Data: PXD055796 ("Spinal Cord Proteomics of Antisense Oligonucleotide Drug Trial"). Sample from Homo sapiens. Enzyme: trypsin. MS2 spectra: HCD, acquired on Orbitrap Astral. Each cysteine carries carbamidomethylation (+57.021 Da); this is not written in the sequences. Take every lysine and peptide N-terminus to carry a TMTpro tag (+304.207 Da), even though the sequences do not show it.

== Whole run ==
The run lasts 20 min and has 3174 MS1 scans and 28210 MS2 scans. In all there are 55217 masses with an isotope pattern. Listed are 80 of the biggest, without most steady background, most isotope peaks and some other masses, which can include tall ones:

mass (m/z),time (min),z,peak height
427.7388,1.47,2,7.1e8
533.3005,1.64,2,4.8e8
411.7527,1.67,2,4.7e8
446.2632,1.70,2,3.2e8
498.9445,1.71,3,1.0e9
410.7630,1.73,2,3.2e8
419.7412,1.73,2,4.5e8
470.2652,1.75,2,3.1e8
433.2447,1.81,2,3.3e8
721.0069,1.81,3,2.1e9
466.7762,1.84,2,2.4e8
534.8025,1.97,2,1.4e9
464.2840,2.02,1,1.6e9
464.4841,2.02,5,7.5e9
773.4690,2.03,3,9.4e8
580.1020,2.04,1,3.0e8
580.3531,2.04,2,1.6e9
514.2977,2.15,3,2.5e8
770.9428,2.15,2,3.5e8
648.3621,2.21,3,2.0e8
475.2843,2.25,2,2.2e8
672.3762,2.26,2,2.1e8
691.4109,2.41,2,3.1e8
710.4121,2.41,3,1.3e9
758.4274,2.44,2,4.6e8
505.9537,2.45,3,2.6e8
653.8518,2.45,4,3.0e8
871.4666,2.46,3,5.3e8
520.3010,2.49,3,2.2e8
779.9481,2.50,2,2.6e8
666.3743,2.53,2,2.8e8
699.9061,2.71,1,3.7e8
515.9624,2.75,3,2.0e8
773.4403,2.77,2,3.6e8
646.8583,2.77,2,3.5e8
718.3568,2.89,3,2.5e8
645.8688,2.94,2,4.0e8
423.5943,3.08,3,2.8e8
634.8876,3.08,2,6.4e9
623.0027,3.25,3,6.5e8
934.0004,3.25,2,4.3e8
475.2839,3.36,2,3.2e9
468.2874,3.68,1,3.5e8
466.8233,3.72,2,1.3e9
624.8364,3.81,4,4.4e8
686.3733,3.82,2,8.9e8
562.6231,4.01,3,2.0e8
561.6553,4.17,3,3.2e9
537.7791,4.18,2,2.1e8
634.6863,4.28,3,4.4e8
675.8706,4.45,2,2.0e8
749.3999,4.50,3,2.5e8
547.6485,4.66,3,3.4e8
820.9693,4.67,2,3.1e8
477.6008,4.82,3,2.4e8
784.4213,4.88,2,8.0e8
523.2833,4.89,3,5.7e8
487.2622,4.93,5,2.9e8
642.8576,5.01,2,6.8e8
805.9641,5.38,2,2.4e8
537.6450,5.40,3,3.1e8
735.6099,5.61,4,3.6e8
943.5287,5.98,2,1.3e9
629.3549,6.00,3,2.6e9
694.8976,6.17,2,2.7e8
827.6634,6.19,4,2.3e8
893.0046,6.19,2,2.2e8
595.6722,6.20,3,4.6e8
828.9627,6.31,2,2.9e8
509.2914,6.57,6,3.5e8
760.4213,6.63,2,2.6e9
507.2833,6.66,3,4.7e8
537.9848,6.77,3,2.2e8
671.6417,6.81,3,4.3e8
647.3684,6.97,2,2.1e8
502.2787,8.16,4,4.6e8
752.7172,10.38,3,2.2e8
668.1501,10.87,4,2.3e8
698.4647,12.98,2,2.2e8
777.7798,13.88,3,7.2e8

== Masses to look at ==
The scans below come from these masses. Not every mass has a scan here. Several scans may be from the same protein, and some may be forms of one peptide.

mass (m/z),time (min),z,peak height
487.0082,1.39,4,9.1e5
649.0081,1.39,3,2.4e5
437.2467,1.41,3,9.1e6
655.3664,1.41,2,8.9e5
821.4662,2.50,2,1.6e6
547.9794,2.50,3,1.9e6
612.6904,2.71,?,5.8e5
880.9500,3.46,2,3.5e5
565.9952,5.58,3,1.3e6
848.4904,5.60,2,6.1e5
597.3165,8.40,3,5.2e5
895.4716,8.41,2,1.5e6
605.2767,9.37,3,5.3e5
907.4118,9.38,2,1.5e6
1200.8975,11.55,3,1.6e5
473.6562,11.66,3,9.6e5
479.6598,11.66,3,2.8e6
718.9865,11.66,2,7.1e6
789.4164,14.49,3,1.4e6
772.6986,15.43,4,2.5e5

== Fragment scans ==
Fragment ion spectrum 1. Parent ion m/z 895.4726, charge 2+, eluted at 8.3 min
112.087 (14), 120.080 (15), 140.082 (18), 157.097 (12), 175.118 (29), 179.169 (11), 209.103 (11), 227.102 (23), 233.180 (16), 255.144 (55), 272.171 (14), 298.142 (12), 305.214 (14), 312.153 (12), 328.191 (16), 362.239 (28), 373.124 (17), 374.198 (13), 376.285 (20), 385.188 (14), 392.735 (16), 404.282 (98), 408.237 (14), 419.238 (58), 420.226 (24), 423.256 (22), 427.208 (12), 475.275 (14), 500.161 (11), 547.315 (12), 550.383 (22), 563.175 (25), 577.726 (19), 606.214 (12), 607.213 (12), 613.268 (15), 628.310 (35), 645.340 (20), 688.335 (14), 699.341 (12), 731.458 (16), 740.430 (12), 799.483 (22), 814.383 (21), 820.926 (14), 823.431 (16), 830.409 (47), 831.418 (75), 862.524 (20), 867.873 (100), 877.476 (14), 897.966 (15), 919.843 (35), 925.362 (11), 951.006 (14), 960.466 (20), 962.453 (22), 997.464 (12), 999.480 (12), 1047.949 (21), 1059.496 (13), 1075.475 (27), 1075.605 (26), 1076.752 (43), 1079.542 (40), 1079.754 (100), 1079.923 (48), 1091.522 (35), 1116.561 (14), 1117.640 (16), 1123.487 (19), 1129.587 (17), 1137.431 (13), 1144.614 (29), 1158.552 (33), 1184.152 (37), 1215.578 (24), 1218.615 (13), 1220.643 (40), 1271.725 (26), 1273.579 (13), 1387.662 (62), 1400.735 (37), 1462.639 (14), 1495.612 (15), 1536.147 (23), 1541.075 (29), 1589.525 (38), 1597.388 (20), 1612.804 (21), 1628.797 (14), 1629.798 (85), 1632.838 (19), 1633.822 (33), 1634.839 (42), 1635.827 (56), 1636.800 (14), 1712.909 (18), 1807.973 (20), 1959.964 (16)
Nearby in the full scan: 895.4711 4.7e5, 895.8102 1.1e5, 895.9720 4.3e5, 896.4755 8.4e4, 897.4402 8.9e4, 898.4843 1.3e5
Best candidate: VLDVNDNAPEFPR (confident, 99%)
Ion assignments: {"112.087": "imm. R-17", "120.080": "imm. F", "175.118": "y1", "255.144": "y2-17", "272.171": "y2", "305.214": "whole tag", "376.285": "a1", "404.282": "b1", "419.238": "y3", "628.310": "y5-17", "645.340": "y5", "699.341": "y6-17", "731.458": "b4", "830.409": "y7", "1059.496": "y9", "1158.552": "y10", "1273.579": "y11"}

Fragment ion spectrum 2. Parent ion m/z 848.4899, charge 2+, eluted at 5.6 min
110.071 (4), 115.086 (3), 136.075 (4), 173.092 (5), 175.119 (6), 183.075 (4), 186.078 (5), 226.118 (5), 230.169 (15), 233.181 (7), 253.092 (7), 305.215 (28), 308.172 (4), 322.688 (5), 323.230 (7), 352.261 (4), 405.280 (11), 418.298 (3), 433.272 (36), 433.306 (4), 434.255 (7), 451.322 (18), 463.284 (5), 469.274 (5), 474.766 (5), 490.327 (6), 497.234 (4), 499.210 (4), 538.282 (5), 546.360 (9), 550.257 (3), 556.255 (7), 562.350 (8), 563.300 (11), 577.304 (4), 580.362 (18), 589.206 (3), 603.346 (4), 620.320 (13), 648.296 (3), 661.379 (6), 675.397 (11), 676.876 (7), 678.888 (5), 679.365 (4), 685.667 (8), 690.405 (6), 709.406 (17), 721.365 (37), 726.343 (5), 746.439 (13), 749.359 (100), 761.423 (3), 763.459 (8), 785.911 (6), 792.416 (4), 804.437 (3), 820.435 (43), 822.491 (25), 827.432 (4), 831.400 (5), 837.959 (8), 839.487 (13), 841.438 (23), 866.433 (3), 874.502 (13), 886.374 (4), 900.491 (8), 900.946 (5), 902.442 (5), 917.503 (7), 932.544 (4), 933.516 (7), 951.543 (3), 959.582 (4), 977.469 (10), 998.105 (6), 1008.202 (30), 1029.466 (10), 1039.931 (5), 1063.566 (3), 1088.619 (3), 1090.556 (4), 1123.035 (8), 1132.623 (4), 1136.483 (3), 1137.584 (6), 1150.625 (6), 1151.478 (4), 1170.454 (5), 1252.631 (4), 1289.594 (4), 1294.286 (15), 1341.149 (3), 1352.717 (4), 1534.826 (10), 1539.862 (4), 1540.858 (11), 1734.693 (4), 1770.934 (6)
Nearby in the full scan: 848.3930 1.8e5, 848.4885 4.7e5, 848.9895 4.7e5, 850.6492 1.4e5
Best candidate: QLEAQLEEK (confident, 99%)
Ion assignments: {"305.215": "whole tag", "405.280": "a1", "433.272": "b1", "451.322": "y1", "546.360": "b2", "562.350": "y2-18", "580.362": "y2", "675.397": "b3", "709.406": "y3", "746.439": "b4", "822.491": "y4", "839.487": "precursor-18^2+", "874.502": "b5", "932.544": "y5-18", "933.516": "y5-17", "1132.623": "y7-18", "1150.625": "y7"}

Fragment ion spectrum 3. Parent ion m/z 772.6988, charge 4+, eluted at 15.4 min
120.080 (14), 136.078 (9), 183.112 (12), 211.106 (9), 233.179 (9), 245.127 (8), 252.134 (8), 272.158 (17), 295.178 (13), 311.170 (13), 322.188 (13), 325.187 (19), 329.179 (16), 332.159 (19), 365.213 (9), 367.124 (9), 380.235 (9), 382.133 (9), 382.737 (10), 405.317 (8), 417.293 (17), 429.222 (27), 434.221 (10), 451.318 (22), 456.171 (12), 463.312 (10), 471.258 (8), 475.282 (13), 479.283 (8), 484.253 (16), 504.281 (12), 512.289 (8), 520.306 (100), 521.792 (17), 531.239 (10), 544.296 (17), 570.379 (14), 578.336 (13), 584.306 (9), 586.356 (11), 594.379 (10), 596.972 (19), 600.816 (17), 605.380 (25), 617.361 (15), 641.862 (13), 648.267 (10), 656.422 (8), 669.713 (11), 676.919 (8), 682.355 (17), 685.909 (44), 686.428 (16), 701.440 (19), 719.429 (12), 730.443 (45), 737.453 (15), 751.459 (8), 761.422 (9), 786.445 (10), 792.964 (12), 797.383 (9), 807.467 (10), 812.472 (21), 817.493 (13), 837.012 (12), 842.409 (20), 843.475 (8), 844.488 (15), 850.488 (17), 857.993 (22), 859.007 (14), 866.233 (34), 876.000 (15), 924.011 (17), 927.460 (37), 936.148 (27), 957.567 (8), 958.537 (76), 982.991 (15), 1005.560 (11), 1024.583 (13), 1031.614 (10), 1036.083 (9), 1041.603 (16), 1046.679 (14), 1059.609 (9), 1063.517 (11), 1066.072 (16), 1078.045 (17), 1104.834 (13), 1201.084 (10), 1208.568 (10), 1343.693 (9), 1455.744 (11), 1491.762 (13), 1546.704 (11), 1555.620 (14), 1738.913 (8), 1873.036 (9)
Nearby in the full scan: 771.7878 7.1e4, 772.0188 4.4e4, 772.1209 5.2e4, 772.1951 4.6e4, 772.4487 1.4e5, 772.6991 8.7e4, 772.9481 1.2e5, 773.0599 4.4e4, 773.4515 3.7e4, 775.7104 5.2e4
Best candidate: TNPLNITLPFSFIDYYKK with an M+1 precursor (confident, 99%)
Ion assignments: {"120.080": "imm. F", "136.078": "imm. Y", "311.170": "NIT-18 internal", "325.187": "NPL internal", "329.179": "NIT internal", "332.159": "PFS internal", "451.318": "y1", "520.306": "b2", "605.380": "y4^2+", "617.361": "b3", "719.429": "y6^2+", "730.443": "b4", "786.445": "y14^3+", "792.964": "y7^2+", "844.488": "b5", "957.567": "b6", "958.537": "y10^2+", "1041.603": "b7-17", "1046.679": "y3"}

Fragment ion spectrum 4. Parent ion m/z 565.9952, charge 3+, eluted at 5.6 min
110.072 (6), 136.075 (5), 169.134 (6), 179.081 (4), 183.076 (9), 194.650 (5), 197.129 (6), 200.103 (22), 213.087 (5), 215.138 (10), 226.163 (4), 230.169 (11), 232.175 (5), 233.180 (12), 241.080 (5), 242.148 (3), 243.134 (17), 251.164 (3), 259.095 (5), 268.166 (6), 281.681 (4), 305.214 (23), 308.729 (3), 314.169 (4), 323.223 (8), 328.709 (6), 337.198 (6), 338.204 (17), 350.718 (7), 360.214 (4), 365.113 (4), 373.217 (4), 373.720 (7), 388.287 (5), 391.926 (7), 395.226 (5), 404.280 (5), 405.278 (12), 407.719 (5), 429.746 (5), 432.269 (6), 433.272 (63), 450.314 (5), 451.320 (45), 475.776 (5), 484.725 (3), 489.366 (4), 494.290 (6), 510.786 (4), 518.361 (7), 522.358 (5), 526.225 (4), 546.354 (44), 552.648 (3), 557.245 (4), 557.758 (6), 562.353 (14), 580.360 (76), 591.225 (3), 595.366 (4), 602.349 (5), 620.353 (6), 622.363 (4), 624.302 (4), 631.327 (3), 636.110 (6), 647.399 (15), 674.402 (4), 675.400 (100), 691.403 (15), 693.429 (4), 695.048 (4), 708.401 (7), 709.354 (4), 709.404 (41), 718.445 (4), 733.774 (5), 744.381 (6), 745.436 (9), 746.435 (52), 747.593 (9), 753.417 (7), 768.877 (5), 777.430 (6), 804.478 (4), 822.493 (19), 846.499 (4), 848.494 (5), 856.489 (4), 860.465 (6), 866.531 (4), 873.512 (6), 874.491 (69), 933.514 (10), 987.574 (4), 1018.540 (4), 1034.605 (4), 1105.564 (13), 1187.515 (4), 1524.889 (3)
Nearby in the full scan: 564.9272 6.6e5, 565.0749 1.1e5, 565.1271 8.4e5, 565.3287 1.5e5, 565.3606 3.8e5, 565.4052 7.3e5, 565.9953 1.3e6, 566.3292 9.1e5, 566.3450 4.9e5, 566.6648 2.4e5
Same neutral mass as scan 2, in a different charge state and at about the same time. Recurring here: scan 2's b2, b3, b4, b5, y1, y2, y3 and y4.
Best candidate: QLEAQLEEK (confident, 99%)
Ion assignments: {"200.103": "AQ internal", "215.138": "LE-28 internal", "226.163": "y1^2+", "242.148": "QL internal", "243.134": "LE internal", "281.681": "y2-18^2+", "305.214": "whole tag", "314.169": "LEA internal", "405.278": "a1", "433.272": "b1", "451.320": "y1", "475.776": "y5^2+", "518.361": "a2", "546.354": "b2", "562.353": "y2-18", "580.360": "y2", "647.399": "a3", "675.400": "b3", "691.403": "y3-18", "709.404": "y3", "718.445": "a4", "746.435": "b4", "804.478": "y4-18", "822.493": "y4", "846.499": "a5", "848.494": "precursor^2+", "856.489": "b5-18", "874.491": "b5", "933.514": "y5-17", "987.574": "b6"}

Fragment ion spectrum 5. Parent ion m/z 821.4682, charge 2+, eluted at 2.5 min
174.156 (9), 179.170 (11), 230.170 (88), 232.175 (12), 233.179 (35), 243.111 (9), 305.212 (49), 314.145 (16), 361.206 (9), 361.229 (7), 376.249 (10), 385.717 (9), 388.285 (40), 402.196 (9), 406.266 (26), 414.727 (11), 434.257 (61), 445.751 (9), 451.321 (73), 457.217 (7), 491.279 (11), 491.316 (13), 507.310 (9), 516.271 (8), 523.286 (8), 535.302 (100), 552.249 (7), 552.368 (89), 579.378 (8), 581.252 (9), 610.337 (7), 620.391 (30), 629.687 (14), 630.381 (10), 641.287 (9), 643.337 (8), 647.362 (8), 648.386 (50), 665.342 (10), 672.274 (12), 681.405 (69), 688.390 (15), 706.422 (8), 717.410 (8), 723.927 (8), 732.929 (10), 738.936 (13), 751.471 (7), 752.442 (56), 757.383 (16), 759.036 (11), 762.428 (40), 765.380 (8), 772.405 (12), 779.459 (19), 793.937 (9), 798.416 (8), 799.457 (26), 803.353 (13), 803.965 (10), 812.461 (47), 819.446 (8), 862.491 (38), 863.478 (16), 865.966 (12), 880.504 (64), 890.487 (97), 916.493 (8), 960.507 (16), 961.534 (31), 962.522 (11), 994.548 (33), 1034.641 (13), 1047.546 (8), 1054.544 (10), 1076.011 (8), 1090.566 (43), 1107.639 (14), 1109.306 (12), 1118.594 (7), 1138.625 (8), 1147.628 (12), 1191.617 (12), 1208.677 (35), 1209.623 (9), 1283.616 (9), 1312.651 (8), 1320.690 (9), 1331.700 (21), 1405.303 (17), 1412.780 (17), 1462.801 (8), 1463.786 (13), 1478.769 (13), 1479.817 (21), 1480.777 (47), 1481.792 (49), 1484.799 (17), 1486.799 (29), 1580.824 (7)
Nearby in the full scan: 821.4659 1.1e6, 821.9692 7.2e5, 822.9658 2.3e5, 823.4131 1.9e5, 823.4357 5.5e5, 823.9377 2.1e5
Best candidate: ETLNQAETK (confident, 99%)
Ion assignments: {"305.212": "whole tag", "314.145": "NQA internal", "406.266": "a1", "434.257": "b1", "451.321": "y1", "507.310": "a2", "535.302": "b2", "552.368": "y2", "620.391": "a3", "630.381": "b3-18", "648.386": "b3", "681.405": "y3", "752.442": "y4", "762.428": "b4", "812.461": "precursor-18^2+", "862.491": "y5-18", "863.478": "y5-17", "880.504": "y5", "890.487": "b5", "961.534": "b6", "994.548": "y6", "1090.566": "b7", "1107.639": "y7", "1191.617": "b8", "1208.677": "y8"}

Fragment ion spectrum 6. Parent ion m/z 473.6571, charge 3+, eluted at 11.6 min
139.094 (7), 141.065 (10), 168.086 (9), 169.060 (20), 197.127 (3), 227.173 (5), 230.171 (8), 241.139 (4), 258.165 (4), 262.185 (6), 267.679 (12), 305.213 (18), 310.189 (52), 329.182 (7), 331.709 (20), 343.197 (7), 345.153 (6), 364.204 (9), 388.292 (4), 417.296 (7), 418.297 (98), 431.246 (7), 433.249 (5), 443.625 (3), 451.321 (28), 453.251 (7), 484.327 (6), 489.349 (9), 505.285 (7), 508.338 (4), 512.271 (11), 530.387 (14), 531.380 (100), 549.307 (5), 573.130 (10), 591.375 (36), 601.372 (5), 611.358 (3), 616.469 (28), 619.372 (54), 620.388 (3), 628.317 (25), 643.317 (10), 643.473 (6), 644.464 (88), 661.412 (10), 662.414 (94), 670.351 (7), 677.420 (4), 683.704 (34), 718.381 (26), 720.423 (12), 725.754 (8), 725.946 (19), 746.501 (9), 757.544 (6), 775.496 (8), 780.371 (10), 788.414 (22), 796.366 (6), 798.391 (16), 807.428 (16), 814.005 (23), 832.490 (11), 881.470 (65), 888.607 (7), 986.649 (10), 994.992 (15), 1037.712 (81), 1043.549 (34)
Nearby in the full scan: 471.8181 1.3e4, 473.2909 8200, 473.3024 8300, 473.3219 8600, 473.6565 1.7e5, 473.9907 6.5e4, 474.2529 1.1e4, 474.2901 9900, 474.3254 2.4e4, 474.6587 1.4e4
Best candidate: LLLIAT(-18.01)GK (fairly confident, 90%)
Ion assignments: {"305.213": "whole tag", "331.709": "y4^2+", "418.297": "b1", "451.321": "y1", "508.338": "y2", "531.380": "b2", "591.375": "y3", "616.469": "a3", "644.464": "b3", "662.414": "y4", "757.544": "b4", "775.496": "y5"}

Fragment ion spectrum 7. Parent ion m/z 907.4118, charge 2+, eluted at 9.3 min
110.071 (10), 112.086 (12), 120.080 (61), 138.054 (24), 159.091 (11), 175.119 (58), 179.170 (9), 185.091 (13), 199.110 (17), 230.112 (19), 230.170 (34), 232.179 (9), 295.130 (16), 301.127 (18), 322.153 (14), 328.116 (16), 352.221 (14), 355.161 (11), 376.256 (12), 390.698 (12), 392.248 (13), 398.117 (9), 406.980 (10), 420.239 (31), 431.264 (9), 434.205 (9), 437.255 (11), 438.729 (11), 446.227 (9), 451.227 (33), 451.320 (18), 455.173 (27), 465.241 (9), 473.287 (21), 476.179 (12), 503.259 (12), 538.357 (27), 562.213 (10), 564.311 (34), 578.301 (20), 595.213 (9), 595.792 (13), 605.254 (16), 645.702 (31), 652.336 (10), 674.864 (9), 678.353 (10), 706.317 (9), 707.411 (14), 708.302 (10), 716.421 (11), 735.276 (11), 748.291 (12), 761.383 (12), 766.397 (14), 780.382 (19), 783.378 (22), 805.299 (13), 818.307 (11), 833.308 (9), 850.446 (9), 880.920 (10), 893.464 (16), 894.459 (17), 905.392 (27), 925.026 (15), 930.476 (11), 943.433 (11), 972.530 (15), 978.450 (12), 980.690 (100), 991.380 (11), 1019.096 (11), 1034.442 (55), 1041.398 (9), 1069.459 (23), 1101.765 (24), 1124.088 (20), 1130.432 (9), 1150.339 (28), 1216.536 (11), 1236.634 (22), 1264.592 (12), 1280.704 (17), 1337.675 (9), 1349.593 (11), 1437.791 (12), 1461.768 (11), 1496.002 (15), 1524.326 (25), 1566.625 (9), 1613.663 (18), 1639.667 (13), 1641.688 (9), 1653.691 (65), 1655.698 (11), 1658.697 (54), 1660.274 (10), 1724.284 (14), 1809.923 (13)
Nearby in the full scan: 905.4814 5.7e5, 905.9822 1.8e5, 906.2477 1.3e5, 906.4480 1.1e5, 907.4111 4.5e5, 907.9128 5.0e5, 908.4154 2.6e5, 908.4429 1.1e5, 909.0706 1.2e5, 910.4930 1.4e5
Best candidate: CVTDECFFFER (confident, 99%)
Ion assignments: {"112.086": "imm. R-17", "120.080": "imm. F", "175.119": "y1", "434.205": "y3-17", "437.255": "a1", "451.227": "y3", "455.173": "CFF internal", "465.241": "b1", "564.311": "b2", "780.382": "b4", "905.392": "y6", "1034.442": "y7", "1069.459": "b6", "1216.536": "b7", "1349.593": "y10"}

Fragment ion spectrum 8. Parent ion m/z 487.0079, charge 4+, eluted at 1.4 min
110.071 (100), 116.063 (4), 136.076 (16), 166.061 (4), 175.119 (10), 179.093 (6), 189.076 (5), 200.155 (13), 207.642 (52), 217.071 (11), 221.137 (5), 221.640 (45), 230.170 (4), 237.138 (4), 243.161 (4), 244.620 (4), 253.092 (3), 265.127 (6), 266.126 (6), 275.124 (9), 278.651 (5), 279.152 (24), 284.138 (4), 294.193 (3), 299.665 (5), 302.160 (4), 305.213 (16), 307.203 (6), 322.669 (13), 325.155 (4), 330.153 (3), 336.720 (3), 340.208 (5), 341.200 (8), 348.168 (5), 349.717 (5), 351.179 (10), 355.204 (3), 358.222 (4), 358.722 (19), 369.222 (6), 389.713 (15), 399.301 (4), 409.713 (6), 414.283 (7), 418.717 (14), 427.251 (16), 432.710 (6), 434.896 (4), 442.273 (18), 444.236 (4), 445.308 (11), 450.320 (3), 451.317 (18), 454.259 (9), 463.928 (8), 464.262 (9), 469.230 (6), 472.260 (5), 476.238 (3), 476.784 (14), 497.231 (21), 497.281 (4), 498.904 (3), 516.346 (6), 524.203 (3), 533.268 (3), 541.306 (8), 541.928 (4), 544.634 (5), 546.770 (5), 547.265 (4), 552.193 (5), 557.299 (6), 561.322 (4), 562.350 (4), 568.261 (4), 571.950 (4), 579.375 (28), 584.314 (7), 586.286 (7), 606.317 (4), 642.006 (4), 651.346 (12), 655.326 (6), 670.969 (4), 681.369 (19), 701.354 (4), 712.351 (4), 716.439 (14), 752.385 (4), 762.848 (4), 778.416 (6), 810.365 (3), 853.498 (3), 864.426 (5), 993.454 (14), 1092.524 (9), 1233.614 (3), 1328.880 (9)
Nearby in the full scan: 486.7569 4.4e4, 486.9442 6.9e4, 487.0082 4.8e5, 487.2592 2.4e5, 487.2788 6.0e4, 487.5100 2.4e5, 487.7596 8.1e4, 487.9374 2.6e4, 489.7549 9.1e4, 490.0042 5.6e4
Best candidate: HDSGYEVHHQK (confident, 99%)
Ion assignments: {"110.071": "imm. H", "136.076": "imm. Y", "221.640": "b1^2+", "266.126": "HQ internal", "275.124": "HH internal", "279.152": "b2^2+", "305.213": "whole tag", "322.669": "b3^2+", "351.179": "b4^2+", "358.722": "y3^2+", "414.283": "a1", "427.251": "y4^2+", "432.710": "b5^2+", "442.273": "b1", "451.317": "y1", "476.784": "y5^2+", "497.231": "b6^2+", "498.904": "b10^3+", "541.306": "y6^2+", "546.770": "b7^2+", "557.299": "b2", "562.350": "y2-17", "579.375": "y2", "651.346": "y8^2+", "701.354": "b4", "716.439": "y3", "752.385": "y10^2+", "853.498": "y4", "864.426": "b5", "993.454": "b6", "1092.524": "b7"}

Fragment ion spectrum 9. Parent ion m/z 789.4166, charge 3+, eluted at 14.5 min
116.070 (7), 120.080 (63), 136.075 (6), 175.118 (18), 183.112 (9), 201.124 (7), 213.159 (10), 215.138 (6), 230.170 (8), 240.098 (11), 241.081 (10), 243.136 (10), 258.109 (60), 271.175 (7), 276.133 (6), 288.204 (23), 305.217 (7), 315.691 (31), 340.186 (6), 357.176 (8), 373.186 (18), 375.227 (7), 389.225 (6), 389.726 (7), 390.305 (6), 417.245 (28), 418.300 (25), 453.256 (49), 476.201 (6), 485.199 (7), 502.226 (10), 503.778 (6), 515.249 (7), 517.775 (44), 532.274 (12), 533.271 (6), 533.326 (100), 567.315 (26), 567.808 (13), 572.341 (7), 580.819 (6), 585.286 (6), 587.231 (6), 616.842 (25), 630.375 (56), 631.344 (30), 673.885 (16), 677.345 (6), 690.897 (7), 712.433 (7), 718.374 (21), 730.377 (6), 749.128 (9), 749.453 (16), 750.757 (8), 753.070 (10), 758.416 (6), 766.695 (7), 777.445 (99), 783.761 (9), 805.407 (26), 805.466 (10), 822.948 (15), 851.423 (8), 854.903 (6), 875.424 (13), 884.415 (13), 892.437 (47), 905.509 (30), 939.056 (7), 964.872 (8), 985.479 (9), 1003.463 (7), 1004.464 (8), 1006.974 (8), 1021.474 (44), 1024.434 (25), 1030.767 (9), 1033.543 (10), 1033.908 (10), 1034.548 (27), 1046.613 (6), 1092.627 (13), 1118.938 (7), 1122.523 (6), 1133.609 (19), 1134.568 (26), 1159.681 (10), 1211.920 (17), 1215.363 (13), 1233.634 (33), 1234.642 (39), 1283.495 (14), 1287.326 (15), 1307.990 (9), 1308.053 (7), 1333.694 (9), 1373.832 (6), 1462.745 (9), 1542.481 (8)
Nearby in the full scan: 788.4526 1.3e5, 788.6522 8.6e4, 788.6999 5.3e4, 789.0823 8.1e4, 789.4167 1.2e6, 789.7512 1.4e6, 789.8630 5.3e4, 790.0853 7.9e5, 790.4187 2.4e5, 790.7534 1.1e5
Best candidate: LDPFQEVVLESSSVDELR (confident, 99%)
Ion assignments: {"120.080": "imm. F", "175.118": "y1", "213.159": "VL internal", "215.138": "LE-28 internal", "240.098": "QE-18 internal", "243.136": "LE internal", "258.109": "QE internal", "271.175": "y2-17", "276.133": "FQ internal", "288.204": "y2", "305.217": "whole tag", "357.176": "QEV internal", "373.186": "PFQ internal", "390.305": "a1", "417.245": "y3", "418.300": "b1", "502.226": "PFQE internal", "515.249": "y4-17", "532.274": "y4", "533.326": "b2", "630.375": "b3", "631.344": "y5", "718.374": "y6", "749.453": "a4", "777.445": "b4", "805.407": "y7", "875.424": "y8-17", "892.437": "y8", "905.509": "b5", "1003.463": "y9-18", "1004.464": "y9-17", "1021.474": "y9", "1034.548": "b6", "1133.609": "b7", "1134.568": "y10", "1233.634": "y11", "1234.642": "y11 M+1"}

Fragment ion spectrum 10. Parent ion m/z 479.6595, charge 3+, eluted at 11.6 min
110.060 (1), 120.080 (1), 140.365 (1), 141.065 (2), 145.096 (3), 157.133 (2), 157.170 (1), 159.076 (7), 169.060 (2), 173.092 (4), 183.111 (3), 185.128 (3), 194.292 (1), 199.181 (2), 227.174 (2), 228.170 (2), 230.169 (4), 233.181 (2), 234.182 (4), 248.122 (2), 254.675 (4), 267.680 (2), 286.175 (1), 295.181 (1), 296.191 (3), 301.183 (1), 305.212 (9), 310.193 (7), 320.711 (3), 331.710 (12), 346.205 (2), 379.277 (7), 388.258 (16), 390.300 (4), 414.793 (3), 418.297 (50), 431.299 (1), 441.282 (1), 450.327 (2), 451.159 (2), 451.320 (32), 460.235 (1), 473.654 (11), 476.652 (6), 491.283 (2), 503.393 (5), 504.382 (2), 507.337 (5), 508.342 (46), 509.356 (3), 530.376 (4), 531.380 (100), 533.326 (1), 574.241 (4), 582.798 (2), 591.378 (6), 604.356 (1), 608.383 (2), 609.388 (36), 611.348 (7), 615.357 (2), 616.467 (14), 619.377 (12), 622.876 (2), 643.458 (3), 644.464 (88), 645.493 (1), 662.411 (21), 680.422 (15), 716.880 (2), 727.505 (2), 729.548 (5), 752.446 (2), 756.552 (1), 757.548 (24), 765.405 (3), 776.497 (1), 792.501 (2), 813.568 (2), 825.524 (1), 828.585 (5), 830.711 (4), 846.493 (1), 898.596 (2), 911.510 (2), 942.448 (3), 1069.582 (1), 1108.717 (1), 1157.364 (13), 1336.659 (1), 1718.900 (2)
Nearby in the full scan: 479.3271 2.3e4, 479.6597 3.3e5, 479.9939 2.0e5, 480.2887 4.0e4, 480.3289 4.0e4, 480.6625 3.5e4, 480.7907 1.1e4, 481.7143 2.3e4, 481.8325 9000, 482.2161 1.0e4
Compared with scan 6, this peptide measures about 18.01 Da heavier. The peaks in common include that scan's b1, b2, b3, b4, y1 and y2. Moved by the same mass: scan 6's y3 to 609.388, y4 to 680.422.
Best candidate: LLLIATGK (confident, 99%)
Ion assignments: {"141.065": "TG-18 internal", "145.096": "AT-28 internal", "157.133": "IA-28 internal", "159.076": "TG internal", "173.092": "AT internal", "185.128": "IA internal", "199.181": "LL-28 internal", "227.174": "LL internal", "254.675": "y2^2+", "286.175": "IAT internal", "296.191": "y3-18^2+", "305.212": "whole tag", "331.710": "y4-18^2+", "390.300": "a1", "418.297": "b1", "451.320": "y1", "473.654": "precursor-18^3+", "508.342": "y2", "531.380": "b2", "591.378": "y3-18", "609.388": "y3", "616.467": "a3", "644.464": "b3", "662.411": "y4-18", "680.422": "y4", "729.548": "a4", "757.548": "b4", "828.585": "b5"}

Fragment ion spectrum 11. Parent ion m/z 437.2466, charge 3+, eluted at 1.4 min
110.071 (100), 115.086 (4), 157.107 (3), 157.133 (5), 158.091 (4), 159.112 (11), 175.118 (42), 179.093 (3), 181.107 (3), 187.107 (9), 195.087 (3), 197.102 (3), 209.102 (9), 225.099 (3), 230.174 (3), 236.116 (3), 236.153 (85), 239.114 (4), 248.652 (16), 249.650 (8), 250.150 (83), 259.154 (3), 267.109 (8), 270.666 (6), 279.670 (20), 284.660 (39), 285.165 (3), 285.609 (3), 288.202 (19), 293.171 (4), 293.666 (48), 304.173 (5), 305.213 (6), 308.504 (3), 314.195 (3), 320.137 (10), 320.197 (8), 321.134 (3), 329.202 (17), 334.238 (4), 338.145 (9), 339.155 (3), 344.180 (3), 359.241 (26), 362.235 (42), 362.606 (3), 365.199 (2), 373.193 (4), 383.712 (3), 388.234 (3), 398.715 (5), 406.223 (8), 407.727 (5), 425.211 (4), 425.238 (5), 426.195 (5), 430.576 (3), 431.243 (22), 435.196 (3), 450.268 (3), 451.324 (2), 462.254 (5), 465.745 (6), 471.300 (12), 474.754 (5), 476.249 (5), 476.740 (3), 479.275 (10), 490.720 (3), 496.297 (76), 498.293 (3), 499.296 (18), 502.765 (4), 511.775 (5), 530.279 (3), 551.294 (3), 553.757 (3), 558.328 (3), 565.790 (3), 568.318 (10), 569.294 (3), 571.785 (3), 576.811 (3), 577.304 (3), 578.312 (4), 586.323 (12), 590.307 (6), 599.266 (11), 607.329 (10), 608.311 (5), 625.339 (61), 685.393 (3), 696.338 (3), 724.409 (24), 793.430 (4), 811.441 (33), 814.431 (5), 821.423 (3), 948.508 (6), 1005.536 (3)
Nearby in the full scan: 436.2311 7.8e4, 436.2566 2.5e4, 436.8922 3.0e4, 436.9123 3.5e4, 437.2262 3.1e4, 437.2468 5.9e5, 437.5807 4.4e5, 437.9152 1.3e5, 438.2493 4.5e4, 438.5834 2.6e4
Best candidate: GHSVEHALR (confident, 99%)
Ion assignments: {"110.071": "imm. H", "157.107": "y1-18", "158.091": "y1-17", "159.112": "SV-28 internal", "175.118": "y1", "181.107": "HA-28 internal", "187.107": "SV internal", "197.102": "HS-28 internal", "209.102": "HA internal", "225.099": "HS internal", "239.114": "EH-28 internal", "248.652": "y4^2+", "250.150": "b2^2+", "267.109": "EH internal", "284.660": "b3-18^2+", "288.202": "y2", "293.666": "b3^2+", "305.213": "whole tag", "320.137": "EHA-18 internal", "334.238": "a1", "338.145": "EHA internal", "359.241": "y3", "362.235": "b1", "398.715": "b5-18^2+", "406.223": "y7^2+", "431.243": "precursor-18^3+", "465.745": "y8-18^2+", "471.300": "a2", "474.754": "y8^2+", "476.249": "b6^2+", "479.275": "y4-17", "496.297": "y4", "499.296": "b2", "502.765": "b7-18^2+", "511.775": "b7^2+", "558.328": "a3", "586.323": "b3", "607.329": "y5-18", "608.311": "y5-17", "625.339": "y5", "685.393": "b4", "724.409": "y6", "793.430": "y7-18", "811.441": "y7", "814.431": "b5", "948.508": "y8"}

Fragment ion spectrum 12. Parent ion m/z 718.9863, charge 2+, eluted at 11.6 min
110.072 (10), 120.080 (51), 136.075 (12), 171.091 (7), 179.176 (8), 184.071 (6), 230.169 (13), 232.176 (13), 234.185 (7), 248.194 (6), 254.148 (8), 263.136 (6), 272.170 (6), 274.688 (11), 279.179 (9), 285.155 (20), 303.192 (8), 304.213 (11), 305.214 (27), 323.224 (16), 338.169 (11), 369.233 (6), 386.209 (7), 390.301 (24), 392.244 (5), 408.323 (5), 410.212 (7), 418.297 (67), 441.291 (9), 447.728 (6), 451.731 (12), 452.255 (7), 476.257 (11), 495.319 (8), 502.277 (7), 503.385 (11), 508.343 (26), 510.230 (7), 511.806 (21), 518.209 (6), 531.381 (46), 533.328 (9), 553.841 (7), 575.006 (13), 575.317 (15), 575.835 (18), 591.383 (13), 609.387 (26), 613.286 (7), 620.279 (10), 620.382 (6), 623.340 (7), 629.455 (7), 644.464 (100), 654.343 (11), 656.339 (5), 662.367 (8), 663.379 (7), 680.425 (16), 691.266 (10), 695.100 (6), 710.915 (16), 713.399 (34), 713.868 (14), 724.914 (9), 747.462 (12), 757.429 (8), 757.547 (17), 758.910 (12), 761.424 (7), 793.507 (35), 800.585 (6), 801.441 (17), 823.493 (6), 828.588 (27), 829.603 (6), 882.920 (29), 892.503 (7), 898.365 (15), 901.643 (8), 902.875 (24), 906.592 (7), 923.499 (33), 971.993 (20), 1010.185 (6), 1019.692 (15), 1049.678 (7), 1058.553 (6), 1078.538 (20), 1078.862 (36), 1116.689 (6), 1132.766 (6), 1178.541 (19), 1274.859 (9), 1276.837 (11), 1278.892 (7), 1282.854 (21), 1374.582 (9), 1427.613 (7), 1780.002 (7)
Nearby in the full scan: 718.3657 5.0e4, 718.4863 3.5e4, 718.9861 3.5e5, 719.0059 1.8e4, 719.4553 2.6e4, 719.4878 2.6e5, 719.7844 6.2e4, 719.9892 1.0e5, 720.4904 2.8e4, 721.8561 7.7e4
Same neutral mass as scan 10, in a different charge state and at about the same time. The peaks in common include that scan's b1, b2, b3, b4, b5, y2, y3 and y4.
Best candidate: LLLIATGK (confident, 99%)
Ion assignments: {"305.214": "whole tag", "390.301": "a1", "418.297": "b1", "503.385": "a2", "508.343": "y2", "531.381": "b2", "591.383": "y3-18", "609.387": "y3", "644.464": "b3", "680.425": "y4", "757.547": "b4", "793.507": "y5", "800.585": "a5", "828.588": "b5", "906.592": "y6"}

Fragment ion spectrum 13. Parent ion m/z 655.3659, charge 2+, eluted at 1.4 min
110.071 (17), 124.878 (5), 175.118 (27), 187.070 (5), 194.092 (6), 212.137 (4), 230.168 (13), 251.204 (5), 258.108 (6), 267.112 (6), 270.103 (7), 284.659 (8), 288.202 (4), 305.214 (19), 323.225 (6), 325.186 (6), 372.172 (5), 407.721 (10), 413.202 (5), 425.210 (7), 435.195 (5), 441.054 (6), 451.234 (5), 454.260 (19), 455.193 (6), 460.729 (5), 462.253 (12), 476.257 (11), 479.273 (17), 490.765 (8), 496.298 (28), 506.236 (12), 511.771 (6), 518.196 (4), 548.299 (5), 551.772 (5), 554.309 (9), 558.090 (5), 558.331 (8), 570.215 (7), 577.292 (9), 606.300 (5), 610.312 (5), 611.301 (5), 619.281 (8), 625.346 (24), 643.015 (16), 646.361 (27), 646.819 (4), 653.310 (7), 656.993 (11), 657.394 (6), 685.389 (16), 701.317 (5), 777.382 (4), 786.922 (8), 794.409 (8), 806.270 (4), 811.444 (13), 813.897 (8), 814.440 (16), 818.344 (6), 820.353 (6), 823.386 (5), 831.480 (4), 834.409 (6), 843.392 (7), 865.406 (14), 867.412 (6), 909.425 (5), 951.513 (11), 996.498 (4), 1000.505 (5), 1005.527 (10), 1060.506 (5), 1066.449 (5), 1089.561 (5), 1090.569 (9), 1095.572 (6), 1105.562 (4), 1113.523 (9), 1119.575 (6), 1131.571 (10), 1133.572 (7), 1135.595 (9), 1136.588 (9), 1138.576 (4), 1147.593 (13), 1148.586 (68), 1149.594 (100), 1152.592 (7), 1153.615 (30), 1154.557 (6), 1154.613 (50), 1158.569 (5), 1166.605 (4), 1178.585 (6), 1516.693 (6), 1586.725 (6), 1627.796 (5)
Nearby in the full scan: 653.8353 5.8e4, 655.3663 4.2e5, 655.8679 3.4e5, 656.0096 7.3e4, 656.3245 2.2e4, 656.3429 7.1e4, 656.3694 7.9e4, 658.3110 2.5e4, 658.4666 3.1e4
The same neutral mass as scan 11, in a different charge state and at about the same time. Recurring here: that scan's b5, b6^2+, b7^2+, y1, y2, y4, y5 and y7.
Best candidate: GHSVEHALR (confident, 98%)
Ion assignments: {"110.071": "imm. H", "175.118": "y1", "288.202": "y2", "305.214": "whole tag", "407.721": "b5^2+", "476.257": "b6^2+", "479.273": "y4-17", "496.298": "y4", "511.771": "b7^2+", "558.331": "a3", "625.346": "y5", "646.361": "precursor-18^2+", "685.389": "b4", "794.409": "y7-17", "811.444": "y7", "814.440": "b5", "951.513": "b6"}

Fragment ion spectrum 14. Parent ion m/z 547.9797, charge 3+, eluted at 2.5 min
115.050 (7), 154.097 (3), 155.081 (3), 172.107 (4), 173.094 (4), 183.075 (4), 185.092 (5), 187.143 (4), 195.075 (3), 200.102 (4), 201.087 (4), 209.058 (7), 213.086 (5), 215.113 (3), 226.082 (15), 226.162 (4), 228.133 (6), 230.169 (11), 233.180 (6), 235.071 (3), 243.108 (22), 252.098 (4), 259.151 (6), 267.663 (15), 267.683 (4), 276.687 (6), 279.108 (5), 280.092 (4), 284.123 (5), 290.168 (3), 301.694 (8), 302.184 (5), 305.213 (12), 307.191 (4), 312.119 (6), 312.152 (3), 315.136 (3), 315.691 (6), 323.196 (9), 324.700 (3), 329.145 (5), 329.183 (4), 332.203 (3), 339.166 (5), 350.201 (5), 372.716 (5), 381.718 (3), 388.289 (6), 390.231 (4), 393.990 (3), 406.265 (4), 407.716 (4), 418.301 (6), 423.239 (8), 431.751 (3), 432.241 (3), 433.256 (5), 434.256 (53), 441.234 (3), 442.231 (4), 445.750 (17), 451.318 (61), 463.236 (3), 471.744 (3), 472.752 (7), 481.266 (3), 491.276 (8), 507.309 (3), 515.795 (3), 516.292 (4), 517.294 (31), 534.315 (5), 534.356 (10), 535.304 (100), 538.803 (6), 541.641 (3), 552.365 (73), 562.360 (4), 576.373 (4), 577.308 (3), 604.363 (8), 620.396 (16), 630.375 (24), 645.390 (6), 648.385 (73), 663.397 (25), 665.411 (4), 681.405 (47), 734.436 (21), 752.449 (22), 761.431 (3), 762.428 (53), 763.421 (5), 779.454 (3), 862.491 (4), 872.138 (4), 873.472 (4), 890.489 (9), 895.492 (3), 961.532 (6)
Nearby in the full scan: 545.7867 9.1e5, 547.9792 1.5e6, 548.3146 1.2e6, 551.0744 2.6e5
Same neutral mass as scan 5, in a different charge state and at about the same time. Shared peaks include scan 5's b3, b4, b5, b6, y1, y2, y3 and y4.
Best candidate: ETLNQAETK (confident, 99%)
Ion assignments: {"172.107": "QA-28 internal", "183.075": "AE-18 internal", "200.102": "QA internal", "201.087": "AE internal", "215.113": "NQ-28 internal", "226.162": "y1^2+", "228.133": "LN internal", "243.108": "NQ internal", "267.683": "y2-18^2+", "276.687": "y2^2+", "305.213": "whole tag", "329.145": "QAE internal", "329.183": "TLN internal", "332.203": "y3-18^2+", "406.265": "a1", "431.751": "y5-18^2+", "432.241": "y5-17^2+", "434.256": "b1", "451.318": "y1", "507.309": "a2", "517.294": "b2-18", "534.356": "y2-18", "535.304": "b2", "552.365": "y2", "620.396": "a3", "630.375": "b3-18", "648.385": "b3", "663.397": "y3-18", "681.405": "y3", "734.436": "y4-18", "752.449": "y4", "762.428": "b4", "862.491": "y5-18", "873.472": "b5-17", "890.489": "b5", "961.532": "b6"}

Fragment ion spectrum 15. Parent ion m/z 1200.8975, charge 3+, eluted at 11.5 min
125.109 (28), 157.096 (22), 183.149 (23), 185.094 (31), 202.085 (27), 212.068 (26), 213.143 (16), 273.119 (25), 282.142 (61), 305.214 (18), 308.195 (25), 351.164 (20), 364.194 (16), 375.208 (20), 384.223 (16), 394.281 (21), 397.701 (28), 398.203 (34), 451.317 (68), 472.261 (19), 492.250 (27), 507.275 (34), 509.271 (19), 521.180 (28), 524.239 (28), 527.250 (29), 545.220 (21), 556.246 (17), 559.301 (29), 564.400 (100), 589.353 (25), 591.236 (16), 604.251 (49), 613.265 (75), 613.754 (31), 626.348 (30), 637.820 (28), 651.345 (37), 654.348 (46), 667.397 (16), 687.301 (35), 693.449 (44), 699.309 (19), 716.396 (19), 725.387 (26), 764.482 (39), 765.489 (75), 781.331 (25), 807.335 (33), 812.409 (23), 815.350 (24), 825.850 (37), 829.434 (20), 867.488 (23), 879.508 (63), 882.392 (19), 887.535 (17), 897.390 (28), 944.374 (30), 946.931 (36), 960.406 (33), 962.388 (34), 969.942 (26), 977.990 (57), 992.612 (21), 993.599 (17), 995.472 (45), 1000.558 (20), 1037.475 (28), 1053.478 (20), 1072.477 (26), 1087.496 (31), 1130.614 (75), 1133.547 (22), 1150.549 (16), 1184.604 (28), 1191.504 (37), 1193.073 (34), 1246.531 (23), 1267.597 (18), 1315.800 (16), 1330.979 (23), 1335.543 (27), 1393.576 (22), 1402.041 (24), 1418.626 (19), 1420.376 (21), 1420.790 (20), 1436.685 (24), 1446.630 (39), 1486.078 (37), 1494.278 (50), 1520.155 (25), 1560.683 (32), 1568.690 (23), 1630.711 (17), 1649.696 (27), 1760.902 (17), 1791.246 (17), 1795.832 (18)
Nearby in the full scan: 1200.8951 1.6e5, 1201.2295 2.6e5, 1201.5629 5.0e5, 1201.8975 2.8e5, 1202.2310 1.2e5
Best candidate: SDFASNCCSINSPPLYCDSEIDAELK (confident, 99%)
Ion assignments: {"273.119": "ASN internal", "305.214": "whole tag", "451.317": "y1", "507.275": "b2", "564.400": "y2", "626.348": "a3", "654.348": "b3", "693.449": "y3", "725.387": "b4", "764.482": "y4", "812.409": "b5", "879.508": "y5", "992.612": "y6", "1246.531": "b8", "1446.630": "b10", "1560.683": "b11", "1630.711": "b12-17"}

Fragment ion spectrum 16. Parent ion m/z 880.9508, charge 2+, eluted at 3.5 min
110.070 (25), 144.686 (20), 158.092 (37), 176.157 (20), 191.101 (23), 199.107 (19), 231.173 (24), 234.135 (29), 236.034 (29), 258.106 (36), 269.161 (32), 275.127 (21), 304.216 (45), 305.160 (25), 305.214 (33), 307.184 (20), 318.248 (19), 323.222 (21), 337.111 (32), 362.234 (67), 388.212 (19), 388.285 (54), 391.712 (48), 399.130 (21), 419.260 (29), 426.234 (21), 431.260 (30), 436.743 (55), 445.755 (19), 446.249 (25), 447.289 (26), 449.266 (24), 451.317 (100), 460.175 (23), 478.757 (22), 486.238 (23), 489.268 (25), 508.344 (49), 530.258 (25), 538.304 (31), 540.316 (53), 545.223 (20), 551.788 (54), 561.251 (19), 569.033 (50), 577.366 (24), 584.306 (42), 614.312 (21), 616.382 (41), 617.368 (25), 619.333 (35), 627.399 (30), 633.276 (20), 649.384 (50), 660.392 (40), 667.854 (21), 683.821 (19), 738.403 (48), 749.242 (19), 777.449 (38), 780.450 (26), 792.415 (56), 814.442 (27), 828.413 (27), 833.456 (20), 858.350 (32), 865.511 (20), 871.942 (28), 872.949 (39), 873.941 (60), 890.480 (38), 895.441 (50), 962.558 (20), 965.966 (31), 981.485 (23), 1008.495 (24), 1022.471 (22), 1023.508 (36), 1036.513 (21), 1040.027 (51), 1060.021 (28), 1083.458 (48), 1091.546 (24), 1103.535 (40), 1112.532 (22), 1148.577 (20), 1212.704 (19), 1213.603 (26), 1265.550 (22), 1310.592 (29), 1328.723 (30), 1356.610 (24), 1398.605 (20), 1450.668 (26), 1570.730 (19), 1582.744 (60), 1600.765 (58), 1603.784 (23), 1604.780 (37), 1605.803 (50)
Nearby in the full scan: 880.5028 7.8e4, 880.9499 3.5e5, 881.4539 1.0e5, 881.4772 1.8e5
Best candidate: GSLSMDQGDDK (confident, 99%)
Ion assignments: {"305.214": "whole tag", "362.234": "b1", "431.260": "b2-18", "449.266": "b2", "451.317": "y1", "649.384": "b4", "738.403": "y4", "871.942": "precursor-18^2+", "895.441": "b6", "981.485": "y6", "1023.508": "b7", "1112.532": "y7", "1310.592": "b10"}

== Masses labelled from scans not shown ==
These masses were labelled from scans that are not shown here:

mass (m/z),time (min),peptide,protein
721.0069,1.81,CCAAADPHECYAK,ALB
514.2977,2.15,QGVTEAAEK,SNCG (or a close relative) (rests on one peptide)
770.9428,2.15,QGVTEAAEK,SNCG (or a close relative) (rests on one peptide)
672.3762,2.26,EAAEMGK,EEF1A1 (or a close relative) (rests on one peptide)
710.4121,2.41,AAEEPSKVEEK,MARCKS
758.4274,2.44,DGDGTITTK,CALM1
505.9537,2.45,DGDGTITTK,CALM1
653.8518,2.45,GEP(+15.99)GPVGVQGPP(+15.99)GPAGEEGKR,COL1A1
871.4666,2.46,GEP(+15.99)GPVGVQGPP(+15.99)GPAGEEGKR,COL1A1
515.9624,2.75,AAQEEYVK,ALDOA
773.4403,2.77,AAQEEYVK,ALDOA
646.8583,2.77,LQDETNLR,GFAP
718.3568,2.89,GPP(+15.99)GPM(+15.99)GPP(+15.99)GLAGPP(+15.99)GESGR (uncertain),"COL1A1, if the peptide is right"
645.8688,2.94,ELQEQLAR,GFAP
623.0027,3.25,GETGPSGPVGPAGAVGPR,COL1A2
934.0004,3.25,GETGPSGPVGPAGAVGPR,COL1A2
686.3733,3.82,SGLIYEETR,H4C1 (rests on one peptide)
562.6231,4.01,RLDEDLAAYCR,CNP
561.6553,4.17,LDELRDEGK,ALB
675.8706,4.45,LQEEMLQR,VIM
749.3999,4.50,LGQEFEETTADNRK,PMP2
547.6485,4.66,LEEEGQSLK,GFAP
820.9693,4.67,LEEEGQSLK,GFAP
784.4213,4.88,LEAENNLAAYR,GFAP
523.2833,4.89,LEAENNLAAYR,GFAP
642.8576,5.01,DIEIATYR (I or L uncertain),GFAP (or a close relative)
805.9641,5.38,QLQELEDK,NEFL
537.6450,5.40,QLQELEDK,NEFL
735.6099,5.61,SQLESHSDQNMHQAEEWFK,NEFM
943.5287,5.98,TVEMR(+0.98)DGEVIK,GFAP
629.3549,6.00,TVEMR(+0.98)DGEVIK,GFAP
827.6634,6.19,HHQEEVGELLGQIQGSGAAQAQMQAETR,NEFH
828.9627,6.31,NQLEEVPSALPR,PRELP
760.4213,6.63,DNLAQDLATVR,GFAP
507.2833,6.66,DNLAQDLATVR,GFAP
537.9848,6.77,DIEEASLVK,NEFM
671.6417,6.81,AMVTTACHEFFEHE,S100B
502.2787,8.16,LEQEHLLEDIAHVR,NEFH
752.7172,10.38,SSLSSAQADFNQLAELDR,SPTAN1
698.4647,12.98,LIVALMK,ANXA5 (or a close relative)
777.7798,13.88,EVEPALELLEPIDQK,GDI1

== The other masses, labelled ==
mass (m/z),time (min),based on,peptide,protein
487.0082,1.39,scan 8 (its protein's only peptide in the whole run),HDSGYEVHHQK,APP (rests on one peptide)
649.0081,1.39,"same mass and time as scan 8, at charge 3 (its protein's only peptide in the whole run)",HDSGYEVHHQK,APP (rests on one peptide)
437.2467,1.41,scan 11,GHSVEHALR,HSPA12A
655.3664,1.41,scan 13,GHSVEHALR,HSPA12A
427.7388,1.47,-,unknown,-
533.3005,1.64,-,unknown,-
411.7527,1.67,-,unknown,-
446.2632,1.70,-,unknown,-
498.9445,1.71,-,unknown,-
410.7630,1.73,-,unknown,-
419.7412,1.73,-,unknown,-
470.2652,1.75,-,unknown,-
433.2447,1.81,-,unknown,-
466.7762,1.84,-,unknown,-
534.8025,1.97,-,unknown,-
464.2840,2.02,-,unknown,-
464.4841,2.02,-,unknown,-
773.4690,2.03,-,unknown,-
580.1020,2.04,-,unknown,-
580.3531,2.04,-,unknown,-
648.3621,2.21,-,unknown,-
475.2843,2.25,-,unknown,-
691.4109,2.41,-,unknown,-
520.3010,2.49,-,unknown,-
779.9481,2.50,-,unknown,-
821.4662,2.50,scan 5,ETLNQAETK,TPR
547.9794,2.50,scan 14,ETLNQAETK,TPR
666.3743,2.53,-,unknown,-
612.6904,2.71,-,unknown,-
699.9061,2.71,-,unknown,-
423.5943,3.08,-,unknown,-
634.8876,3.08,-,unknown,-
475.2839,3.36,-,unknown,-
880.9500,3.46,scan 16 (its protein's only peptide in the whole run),GSLSMDQGDDK,SIPA1L1 (rests on one peptide)
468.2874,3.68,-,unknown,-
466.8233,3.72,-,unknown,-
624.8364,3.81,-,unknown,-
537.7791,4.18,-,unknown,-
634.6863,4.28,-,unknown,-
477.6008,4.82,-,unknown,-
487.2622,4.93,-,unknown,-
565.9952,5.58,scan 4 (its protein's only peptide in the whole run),QLEAQLEEK,PPFIA3 (rests on one peptide)
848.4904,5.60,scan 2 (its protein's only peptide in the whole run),QLEAQLEEK,PPFIA3 (rests on one peptide)
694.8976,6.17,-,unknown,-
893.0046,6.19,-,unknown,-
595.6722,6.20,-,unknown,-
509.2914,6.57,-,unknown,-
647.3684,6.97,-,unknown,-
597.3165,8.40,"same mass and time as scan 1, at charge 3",VLDVNDNAPEFPR,CDH20
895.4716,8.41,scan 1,VLDVNDNAPEFPR,CDH20
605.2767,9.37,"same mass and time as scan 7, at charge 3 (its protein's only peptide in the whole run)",CVTDECFFFER,FGF2 (rests on one peptide)
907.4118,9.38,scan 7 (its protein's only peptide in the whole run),CVTDECFFFER,FGF2 (rests on one peptide)
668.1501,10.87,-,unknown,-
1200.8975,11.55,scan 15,SDFASNCCSINSPPLYCDSEIDAELK,GC
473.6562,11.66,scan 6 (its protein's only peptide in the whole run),LLLIAT(-18.01)GK,ANLN (rests on one peptide)
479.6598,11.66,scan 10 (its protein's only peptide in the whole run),LLLIATGK,ANLN (rests on one peptide)
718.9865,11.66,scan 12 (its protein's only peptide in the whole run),LLLIATGK,ANLN (rests on one peptide)
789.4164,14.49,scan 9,LDPFQEVVLESSSVDELR,USP47
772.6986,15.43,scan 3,TNPLNITLPFSFIDYYKK with an M+1 precursor,HSPA12A

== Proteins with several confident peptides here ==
- Scans 3, 11 and 13: 2 peptides of Heat shock 70 kDa protein 12A (HSPA12A, O43301). These scans cover residues 398-415 and 418-426 of its 675 residues.